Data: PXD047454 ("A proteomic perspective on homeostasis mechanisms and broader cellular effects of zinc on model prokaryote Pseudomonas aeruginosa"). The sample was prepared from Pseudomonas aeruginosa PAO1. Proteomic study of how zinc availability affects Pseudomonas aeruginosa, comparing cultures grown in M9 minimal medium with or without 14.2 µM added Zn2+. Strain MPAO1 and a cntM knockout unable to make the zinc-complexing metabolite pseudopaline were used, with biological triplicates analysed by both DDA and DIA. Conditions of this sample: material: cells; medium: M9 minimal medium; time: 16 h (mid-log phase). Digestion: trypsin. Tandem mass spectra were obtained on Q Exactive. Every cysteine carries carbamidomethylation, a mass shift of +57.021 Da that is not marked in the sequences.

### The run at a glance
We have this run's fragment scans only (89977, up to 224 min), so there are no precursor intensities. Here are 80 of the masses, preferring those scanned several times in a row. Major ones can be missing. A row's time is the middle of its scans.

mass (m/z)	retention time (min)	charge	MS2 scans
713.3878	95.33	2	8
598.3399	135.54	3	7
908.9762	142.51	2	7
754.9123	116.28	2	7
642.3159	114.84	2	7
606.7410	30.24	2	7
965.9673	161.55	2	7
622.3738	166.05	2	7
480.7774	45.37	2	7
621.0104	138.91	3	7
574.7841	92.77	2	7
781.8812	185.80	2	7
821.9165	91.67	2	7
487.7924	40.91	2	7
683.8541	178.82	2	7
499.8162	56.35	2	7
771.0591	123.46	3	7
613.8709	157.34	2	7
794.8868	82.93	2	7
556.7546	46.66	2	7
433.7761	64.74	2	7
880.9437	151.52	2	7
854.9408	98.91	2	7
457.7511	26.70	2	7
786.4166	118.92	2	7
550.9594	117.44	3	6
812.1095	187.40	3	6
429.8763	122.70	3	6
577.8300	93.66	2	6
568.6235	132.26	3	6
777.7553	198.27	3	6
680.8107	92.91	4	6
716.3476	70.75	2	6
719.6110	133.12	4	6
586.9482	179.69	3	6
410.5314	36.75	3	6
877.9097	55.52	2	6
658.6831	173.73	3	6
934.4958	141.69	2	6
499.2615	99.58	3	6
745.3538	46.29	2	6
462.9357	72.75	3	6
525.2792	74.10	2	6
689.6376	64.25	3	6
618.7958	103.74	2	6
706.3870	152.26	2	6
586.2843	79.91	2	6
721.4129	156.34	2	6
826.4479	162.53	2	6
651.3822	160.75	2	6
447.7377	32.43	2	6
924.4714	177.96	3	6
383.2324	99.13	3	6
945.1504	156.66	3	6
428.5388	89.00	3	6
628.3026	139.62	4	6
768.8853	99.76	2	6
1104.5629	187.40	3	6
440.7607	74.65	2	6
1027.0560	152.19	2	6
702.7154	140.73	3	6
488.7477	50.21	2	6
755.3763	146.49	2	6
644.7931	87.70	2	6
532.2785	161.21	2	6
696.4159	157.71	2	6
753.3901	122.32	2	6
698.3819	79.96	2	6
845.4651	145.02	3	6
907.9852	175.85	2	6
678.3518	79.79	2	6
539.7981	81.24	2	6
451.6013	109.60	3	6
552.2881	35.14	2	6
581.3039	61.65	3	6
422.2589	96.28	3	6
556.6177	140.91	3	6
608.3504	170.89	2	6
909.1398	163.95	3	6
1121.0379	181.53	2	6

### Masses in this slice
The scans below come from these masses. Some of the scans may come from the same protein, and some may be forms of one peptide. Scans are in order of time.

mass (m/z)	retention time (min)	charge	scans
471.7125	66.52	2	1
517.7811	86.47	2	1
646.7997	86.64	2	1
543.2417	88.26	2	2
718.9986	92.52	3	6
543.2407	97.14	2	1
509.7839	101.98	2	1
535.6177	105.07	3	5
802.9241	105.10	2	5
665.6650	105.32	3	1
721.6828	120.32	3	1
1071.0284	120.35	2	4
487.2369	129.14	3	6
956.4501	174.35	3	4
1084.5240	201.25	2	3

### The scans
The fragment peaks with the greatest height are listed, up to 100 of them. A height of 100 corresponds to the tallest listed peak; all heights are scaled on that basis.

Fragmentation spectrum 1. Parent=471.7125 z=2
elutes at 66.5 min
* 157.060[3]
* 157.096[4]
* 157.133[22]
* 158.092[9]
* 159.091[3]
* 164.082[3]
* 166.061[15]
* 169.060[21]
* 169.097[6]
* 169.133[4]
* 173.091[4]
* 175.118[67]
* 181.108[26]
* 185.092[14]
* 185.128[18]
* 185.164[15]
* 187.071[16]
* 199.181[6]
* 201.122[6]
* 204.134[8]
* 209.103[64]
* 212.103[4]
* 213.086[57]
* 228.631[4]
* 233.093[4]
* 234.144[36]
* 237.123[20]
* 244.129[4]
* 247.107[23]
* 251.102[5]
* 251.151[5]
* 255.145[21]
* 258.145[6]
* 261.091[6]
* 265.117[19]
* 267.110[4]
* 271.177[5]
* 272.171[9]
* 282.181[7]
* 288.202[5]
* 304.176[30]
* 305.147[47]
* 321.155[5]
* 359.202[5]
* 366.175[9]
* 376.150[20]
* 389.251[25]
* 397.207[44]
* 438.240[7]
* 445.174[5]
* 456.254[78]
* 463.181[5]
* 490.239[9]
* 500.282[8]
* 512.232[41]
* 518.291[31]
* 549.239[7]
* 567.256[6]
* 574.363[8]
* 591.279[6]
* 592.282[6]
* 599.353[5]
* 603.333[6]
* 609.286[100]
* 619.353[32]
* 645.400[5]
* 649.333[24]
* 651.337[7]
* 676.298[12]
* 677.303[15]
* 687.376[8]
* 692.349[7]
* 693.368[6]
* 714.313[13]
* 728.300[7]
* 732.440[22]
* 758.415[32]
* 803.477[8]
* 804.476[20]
Top hit: EGFPDYSK
Confidence: 99%
From: LPS-assembly protein LptD (lptD, Q9I5U2)
Ions assigned: 169.060 = b2-H2O; 187.071 = b2; 234.144 = y2; 305.147 = y5 2+; 376.150 = internal-PDY; 397.207 = y3; 463.181 = internal-PDYS; 512.232 = y4; 591.279 = y5-H2O; 609.286 = y5

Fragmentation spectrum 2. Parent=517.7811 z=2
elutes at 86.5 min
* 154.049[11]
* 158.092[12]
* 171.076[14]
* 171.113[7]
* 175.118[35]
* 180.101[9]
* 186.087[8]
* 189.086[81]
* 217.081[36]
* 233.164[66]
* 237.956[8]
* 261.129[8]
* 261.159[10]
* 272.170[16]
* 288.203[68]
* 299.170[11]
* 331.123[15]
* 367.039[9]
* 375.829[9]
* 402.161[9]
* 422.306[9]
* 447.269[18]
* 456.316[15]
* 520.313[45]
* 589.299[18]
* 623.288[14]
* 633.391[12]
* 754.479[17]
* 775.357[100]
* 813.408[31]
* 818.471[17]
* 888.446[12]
Top hit: SENAIIM(ox)LK
Confidence: 99%
From: LPS-assembly protein LptD (lptD, Q9I5U2)
Ions assigned: 158.092 = internal-NA-CO; 186.087 = internal-NA; 189.086 = a2; 217.081 = b2; 299.170 = internal-NAI; 331.123 = b3; 402.161 = b4; 456.316 = y4-CH4SO; 520.313 = y4; 633.391 = y5; 754.479 = y7-CH4SO; 775.357 = b7; 818.471 = y7; 888.446 = b8

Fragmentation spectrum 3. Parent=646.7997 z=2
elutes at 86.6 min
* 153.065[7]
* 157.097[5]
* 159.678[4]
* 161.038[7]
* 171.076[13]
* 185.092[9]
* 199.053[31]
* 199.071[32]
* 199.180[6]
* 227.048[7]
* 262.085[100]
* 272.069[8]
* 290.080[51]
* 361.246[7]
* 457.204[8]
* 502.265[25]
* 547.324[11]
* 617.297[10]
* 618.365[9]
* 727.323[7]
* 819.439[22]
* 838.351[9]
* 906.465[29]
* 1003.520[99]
Top hit: CEPSSNAWTLK
Confidence: 99%
From: LPS-assembly protein LptD (lptD, Q9I5U2)
Ions assigned: 157.097 = internal-PS-CO; 185.092 = internal-PS; 262.085 = a2; 272.069 = b2-H2O; 290.080 = b2; 361.246 = y3; 457.204 = internal-PSSNA; 502.265 = y9 2+; 547.324 = y4; 618.365 = y5; 819.439 = y7; 906.465 = y8; 1003.520 = y9

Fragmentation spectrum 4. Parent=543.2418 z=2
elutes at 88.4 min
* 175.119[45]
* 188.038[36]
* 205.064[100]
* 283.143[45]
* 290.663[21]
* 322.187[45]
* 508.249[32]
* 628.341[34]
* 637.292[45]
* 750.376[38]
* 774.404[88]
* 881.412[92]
Top hit: GM(ox)MLEGEFR
Confidence: 99%
From: LPS-assembly protein LptD (lptD, Q9I5U2)
Ions assigned: 175.119 = y1; 205.064 = b2; 322.187 = y2; 508.249 = y4; 637.292 = y5; 750.376 = y6; 881.412 = y7

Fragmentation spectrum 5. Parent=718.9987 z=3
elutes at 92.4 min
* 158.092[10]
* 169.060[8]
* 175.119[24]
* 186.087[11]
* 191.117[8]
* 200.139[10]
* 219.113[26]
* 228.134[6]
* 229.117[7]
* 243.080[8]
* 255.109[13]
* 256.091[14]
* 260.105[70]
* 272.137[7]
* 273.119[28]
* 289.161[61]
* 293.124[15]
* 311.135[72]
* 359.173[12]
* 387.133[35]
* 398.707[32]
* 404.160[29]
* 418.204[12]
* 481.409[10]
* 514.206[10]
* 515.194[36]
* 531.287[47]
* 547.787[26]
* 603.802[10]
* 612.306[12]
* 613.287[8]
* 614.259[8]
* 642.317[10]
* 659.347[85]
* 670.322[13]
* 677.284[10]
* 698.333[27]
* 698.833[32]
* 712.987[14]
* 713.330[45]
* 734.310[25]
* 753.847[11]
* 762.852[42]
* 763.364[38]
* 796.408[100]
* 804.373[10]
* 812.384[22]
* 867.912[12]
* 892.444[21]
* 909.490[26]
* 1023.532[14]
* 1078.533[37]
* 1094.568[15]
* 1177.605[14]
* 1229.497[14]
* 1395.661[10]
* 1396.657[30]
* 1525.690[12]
Top hit: QGSMQVEGDEANLHQLENR
Confidence: 99%
From: LPS-assembly protein LptD (lptD, Q9I5U2)
Ions assigned: 158.092 = a2; 169.060 = b2-NH3; 175.119 = y1; 186.087 = b2; 200.139 = internal-QV-CO; 228.134 = internal-QV; 229.117 = internal-VE; 255.109 = b3-H2O; 256.091 = b3-NH3; 260.105 = internal-MQ; 272.137 = y2-NH3; 273.119 = b3; 289.161 = y2; 359.173 = internal-MQV; 387.133 = b4-NH3; 398.707 = y6 2+; 404.160 = b4; 418.204 = y3; 514.206 = b5-H2O; 515.194 = b5-NH3; 531.287 = y4; 547.787 = y9 2+; 603.802 = y10-NH3 2+; 612.306 = y10 2+; 614.259 = b6-NH3; 642.317 = y5-NH3; 659.347 = y5; 698.333 = y12 2+; 698.833 = y12 2+ isotope; 713.330 = prec-NH3 3+; 753.847 = y13-H2O 2+; 762.852 = y13 2+; 796.408 = y6; 812.384 = y14 2+; 867.912 = y15-NH3 2+; 909.490 = y7; 1023.532 = y8; 1094.568 = y9; 1395.661 = y12

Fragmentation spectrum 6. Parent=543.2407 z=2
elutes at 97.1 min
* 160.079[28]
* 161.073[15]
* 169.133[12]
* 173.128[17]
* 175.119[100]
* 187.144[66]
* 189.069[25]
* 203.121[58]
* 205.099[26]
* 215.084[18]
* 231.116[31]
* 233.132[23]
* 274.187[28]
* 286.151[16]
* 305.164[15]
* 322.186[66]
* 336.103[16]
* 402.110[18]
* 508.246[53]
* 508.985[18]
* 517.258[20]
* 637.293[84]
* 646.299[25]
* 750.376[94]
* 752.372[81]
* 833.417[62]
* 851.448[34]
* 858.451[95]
Same precursor as scan 4, but 9 min later. A modification may sit on another residue here, which would move the fragments between the two sites. Shared peaks include scan 4's y1, y2, y4, y5 and y6.
Top hit: GMM(ox)LEGEFR
Confidence: 98%
From: LPS-assembly protein LptD (lptD, Q9I5U2)
Ions assigned: 161.073 = a2; 175.119 = y1; 189.069 = b2; 322.186 = y2; 336.103 = b3; 508.246 = y4; 637.293 = y5; 750.376 = y6; 833.417 = y7-CH4SO

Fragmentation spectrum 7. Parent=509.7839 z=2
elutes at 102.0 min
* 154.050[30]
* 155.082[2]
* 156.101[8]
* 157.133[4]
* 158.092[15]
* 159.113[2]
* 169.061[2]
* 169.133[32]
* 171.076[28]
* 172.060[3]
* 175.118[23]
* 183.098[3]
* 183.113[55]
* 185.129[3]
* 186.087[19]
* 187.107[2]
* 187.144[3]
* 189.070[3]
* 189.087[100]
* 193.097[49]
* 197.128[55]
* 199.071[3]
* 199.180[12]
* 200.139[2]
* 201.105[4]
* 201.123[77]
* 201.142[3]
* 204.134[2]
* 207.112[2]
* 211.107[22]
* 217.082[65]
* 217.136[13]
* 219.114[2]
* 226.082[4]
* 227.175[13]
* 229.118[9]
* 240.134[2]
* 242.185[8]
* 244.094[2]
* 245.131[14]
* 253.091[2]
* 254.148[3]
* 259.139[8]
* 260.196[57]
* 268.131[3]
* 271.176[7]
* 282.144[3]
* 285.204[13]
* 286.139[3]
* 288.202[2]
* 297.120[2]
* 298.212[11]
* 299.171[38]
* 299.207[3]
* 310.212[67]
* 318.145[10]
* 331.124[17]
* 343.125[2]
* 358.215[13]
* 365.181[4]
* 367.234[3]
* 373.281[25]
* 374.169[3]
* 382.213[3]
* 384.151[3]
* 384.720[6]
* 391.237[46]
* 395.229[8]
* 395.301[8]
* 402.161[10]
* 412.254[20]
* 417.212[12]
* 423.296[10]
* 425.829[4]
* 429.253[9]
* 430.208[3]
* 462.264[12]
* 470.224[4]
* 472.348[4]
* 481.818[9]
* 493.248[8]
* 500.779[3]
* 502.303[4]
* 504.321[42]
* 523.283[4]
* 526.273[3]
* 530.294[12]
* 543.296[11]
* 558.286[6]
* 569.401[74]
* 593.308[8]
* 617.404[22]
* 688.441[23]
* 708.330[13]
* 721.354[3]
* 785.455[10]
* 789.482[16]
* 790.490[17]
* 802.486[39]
Relative to scan 2, this peptide measures about 15.99 Da lighter. Shared peaks include scan 2's b2, b3 and b4. Shifted by that mass: that scan's y4 to 504.321, y5 to 617.404, y7 to 802.486.
Top hit: SENAIIMLK
Confidence: 99%
From: LPS-assembly protein LptD (lptD, Q9I5U2)
Ions assigned: 189.087 = a2; 199.071 = b2-H2O; 217.082 = b2; 242.185 = y2-H2O; 260.196 = y2; 298.212 = internal-AII; 299.171 = internal-NAI; 331.124 = b3; 358.215 = internal-IIM; 374.169 = a4; 384.151 = b4-H2O; 391.237 = y3; 402.161 = b4; 412.254 = internal-NAII; 429.253 = internal-AIIM; 500.779 = prec-H2O 2+; 504.321 = y4; 617.404 = y5; 688.441 = y6; 785.455 = y7-NH3; 802.486 = y7
Probably co-isolated: EVGYPVIIK (2+, m/z 509.30): 229.118 = b2; 286.139 = b3; 373.281 = y3; 472.348 = y4; 569.401 = y5; 789.482 = y7

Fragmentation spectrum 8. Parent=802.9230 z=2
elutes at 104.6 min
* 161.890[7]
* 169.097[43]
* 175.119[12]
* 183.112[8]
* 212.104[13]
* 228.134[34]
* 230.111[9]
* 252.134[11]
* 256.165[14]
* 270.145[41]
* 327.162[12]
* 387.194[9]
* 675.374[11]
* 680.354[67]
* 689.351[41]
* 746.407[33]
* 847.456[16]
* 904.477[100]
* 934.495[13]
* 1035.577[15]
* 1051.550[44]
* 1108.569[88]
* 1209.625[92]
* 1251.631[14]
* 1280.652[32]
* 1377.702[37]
Top hit: LNPATGFGTATNATLR
Confidence: 99%
From: LPS-assembly protein LptD (lptD, Q9I5U2)
Ions assigned: 169.097 = internal-PA; 175.119 = y1; 228.134 = b2; 230.111 = internal-ATG; 252.134 = internal-PAT-H2O; 270.145 = internal-PAT; 327.162 = internal-PATG; 675.374 = y6; 680.354 = y14-H2O 2+; 689.351 = y14 2+; 746.407 = y7; 847.456 = y8; 904.477 = y9; 1051.550 = y10; 1108.569 = y11; 1209.625 = y12; 1280.652 = y13; 1377.702 = y14

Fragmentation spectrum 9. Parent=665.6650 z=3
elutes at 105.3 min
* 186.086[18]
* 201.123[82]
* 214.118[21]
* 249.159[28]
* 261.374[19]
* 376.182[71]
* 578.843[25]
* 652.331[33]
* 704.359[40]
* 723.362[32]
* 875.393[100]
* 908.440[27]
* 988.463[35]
Top hit: YLTHSSEGIVNAAYLNDK
Confidence: 90%
From: LPS-assembly protein LptD (lptD, Q9I5U2)
Ions assigned: 186.086 = internal-NA; 214.118 = internal-VN; 249.159 = a2; 376.182 = y3; 652.331 = y5; 723.362 = y6; 875.393 = b8; 908.440 = y8; 988.463 = b9

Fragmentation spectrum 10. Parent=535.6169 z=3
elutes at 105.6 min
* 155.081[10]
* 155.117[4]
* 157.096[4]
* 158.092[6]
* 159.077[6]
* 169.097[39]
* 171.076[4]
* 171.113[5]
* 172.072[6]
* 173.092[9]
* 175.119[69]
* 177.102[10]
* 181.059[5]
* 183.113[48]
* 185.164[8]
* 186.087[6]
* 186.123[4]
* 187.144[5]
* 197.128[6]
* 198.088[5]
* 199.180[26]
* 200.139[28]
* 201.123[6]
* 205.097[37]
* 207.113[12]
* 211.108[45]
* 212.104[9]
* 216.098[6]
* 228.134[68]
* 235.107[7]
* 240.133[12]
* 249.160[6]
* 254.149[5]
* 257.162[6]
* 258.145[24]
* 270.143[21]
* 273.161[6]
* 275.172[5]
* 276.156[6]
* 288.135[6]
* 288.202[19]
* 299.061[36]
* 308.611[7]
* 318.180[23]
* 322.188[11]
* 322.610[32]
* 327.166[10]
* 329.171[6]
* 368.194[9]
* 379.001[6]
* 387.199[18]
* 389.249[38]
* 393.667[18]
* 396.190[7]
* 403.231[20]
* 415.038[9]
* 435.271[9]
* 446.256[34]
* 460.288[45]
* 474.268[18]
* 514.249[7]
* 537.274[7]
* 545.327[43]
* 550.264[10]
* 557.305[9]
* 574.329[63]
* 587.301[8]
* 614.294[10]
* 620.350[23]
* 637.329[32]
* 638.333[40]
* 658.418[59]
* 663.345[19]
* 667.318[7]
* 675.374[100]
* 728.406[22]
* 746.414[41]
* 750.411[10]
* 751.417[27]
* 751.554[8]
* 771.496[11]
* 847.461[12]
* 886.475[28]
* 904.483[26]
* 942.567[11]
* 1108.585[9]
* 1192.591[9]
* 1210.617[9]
The same neutral mass as scan 8, in a different charge state. Recurring here: that scan's b2, y1, y6, y7, y8 and y9.
Top hit: LNPATGFGTATNATLR
Confidence: 99%
From: LPS-assembly protein LptD (lptD, Q9I5U2)
Ions assigned: 158.092 = y1-NH3; 175.119 = y1; 186.123 = y3-H2O 2+; 200.139 = a2; 211.108 = b2-NH3; 228.134 = b2; 270.143 = internal-PAT; 288.202 = y2; 327.166 = internal-PATG; 389.249 = y3; 460.288 = y4; 557.305 = y5-NH3; 574.329 = y5; 675.374 = y6; 728.406 = y7-H2O; 746.414 = y7; 847.461 = y8; 886.475 = y9-H2O; 904.483 = y9; 1192.591 = y12-NH3

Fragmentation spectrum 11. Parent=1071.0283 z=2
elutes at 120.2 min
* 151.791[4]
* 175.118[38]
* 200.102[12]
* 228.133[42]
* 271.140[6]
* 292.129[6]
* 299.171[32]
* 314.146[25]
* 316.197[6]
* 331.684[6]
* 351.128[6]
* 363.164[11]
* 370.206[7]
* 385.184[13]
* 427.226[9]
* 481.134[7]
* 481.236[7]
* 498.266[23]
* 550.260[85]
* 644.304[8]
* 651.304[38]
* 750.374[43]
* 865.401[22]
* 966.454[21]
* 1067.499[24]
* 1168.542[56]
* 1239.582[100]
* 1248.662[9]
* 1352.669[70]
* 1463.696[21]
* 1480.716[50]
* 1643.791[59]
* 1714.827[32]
Top hit: LNAQAYQLATTTDVTPYDR
Confidence: 99%
From: LPS-assembly protein LptD (lptD, Q9I5U2)
Ions assigned: 175.118 = y1; 200.102 = internal-AQ; 228.133 = b2; 271.140 = internal-AQA; 292.129 = internal-YQ; 299.171 = b3; 314.146 = internal-NAQ; 363.164 = internal-QAY; 385.184 = internal-NAQA; 427.226 = b4; 481.236 = b5-NH3; 498.266 = b5; 550.260 = y4; 644.304 = b6-NH3; 651.304 = y5; 750.374 = y6; 865.401 = y7; 966.454 = y8; 1067.499 = y9; 1168.542 = y10; 1239.582 = y11; 1352.669 = y12; 1463.696 = y13-NH3; 1480.716 = y13; 1643.791 = y14; 1714.827 = y15

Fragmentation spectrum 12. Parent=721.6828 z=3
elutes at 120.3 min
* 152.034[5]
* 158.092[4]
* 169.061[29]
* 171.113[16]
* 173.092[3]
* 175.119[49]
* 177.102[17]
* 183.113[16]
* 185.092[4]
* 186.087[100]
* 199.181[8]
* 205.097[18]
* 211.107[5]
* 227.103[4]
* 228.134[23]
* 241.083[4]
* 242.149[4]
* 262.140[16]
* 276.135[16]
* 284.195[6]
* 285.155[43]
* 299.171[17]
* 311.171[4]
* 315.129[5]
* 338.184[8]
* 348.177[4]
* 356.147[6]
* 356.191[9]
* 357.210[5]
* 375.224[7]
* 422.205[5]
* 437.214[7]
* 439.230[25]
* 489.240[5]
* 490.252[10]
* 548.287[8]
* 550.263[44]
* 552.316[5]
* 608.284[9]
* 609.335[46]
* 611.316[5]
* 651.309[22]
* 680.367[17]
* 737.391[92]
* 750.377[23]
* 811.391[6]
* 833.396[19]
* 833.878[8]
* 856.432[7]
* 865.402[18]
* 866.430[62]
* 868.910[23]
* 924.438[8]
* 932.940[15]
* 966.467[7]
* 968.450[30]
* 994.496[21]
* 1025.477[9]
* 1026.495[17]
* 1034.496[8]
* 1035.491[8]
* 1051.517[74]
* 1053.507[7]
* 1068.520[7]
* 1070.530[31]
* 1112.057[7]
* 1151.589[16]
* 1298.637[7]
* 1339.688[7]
Top hit: none found

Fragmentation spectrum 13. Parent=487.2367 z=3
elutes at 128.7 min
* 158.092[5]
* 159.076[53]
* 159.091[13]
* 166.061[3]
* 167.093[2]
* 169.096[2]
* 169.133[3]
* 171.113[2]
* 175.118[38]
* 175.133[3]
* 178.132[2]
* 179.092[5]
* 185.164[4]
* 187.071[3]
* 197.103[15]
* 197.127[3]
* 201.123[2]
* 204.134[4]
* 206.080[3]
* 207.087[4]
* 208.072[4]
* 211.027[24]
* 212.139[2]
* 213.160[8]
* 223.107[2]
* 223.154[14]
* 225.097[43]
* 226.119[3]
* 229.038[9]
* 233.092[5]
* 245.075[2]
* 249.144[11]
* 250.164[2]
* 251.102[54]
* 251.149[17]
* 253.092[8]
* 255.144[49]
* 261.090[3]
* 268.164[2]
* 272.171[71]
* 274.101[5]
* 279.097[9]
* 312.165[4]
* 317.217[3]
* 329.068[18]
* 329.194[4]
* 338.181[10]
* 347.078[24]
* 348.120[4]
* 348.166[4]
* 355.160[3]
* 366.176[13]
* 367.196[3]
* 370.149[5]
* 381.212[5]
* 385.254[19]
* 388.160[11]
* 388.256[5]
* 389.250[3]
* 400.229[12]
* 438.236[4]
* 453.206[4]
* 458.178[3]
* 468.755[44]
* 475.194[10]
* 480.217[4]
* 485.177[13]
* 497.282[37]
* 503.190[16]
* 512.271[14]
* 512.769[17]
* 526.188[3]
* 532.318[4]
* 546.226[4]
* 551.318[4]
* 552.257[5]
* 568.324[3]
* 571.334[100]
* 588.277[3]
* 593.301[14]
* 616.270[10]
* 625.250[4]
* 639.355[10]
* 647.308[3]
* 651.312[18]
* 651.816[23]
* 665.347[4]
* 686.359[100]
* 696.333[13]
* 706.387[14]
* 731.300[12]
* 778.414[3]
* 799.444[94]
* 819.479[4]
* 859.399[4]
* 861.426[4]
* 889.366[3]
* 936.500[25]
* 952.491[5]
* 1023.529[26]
Top hit: SADYSHLDWIPR
Confidence: 99%
From: LPS-assembly protein LptD (lptD, Q9I5U2)
Ions assigned: 158.092 = y1-NH3; 159.076 = b2; 159.091 = immonium W; 175.118 = y1; 187.071 = internal-AD; 197.103 = internal-SH-CO; 207.087 = internal-SH-H2O; 223.107 = internal-YS-CO; 223.154 = internal-HL-CO; 225.097 = internal-SH; 233.092 = internal-YS-H2O; 251.102 = internal-YS; 251.149 = internal-HL; 255.144 = y2-NH3; 272.171 = y2; 274.101 = b3; 279.097 = internal-DY; 338.181 = internal-SHL; 366.176 = internal-HLD; 370.149 = internal-YSH-H2O; 385.254 = y3; 388.160 = internal-YSH; 400.229 = y6 2+; 453.206 = internal-SHLD; 468.755 = y7 2+; 503.190 = internal-DYSH; 512.271 = y8 2+; 512.769 = y8 2+ isotope; 552.257 = internal-HLDW; 571.334 = y4; 651.312 = y10 2+; 651.816 = y10 2+ isotope; 686.359 = y5; 799.444 = y6; 889.366 = b8; 936.500 = y7; 1023.529 = y8

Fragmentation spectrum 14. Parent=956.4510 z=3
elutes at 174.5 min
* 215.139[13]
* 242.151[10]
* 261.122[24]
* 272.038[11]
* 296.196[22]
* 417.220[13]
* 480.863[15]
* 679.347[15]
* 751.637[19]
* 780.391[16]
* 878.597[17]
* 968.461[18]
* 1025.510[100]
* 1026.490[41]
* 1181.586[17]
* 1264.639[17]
Top hit: ISDPYYFQDLDTDLGVGSTTYVNQR
Confidence: 90%
From: LPS-assembly protein LptD (lptD, Q9I5U2)
Ions assigned: 261.122 = internal-PY; 417.220 = y3; 679.347 = y5; 780.391 = y6; 968.461 = y8; 1025.510 = y9; 1181.586 = y11

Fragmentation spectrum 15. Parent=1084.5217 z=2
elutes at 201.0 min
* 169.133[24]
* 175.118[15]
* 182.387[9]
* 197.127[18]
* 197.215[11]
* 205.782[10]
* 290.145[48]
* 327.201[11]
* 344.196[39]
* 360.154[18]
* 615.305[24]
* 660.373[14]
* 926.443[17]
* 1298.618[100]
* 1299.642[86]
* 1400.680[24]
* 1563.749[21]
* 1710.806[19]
Top hit: DFPVFYTPYIYFPIDDR
Confidence: 90%
From: LPS-assembly protein LptD (lptD, Q9I5U2)
Ions assigned: 169.133 = internal-PV-CO; 175.118 = y1; 197.127 = internal-PV; 290.145 = y2; 344.196 = internal-FPV; 360.154 = b3; 615.305 = y5

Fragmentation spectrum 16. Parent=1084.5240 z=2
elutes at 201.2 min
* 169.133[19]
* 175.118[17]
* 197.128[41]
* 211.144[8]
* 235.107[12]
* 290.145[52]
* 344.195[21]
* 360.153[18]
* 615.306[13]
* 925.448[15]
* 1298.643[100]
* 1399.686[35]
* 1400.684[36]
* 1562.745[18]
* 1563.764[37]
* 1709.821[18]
Same precursor as scan 15 and at about the same time. Shared peaks include that scan's b3, y1, y2 and y5.
Top hit: DFPVFYTPYIYFPIDDR
Confidence: 99%
From: LPS-assembly protein LptD (lptD, Q9I5U2)
Ions assigned: 169.133 = internal-PV-CO; 175.118 = y1; 197.128 = internal-PV; 211.144 = internal-PI; 235.107 = a2; 290.145 = y2; 344.195 = internal-FPV; 360.153 = b3; 615.306 = y5; 925.448 = y7; 1298.643 = y10; 1399.686 = y11; 1400.684 = y11 isotope; 1562.745 = y12; 1709.821 = y13

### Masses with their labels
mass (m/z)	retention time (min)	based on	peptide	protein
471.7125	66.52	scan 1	EGFPDYSK	lptD
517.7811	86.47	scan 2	SENAIIM(ox)LK	lptD
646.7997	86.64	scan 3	CEPSSNAWTLK	lptD
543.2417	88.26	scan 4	GM(ox)MLEGEFR	lptD
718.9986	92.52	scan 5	QGSMQVEGDEANLHQLENR	lptD
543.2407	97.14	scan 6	GMM(ox)LEGEFR	lptD
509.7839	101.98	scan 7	SENAIIMLK	lptD
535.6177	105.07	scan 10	LNPATGFGTATNATLR	lptD
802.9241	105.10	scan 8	LNPATGFGTATNATLR	lptD
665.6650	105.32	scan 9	YLTHSSEGIVNAAYLNDK	lptD
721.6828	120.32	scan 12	unlabelled	-
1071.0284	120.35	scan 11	LNAQAYQLATTTDVTPYDR	lptD
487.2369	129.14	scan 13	SADYSHLDWIPR	lptD
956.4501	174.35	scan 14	ISDPYYFQDLDTDLGVGSTTYVNQR	lptD
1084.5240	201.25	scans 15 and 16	DFPVFYTPYIYFPIDDR	lptD

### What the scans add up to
- Scans 1, 2, 3, 4, 5, 6, 7, 8, 9, 10, 11, 13, 14, 15 and 16: 11 peptides of LPS-assembly protein LptD (lptD, Q9I5U2). These scans cover residues 108-119, 183-201, 255-263, 270-280, 286-301, 304-320, 365-391, 396-403, 429-453 and 467-485 of its 924 residues.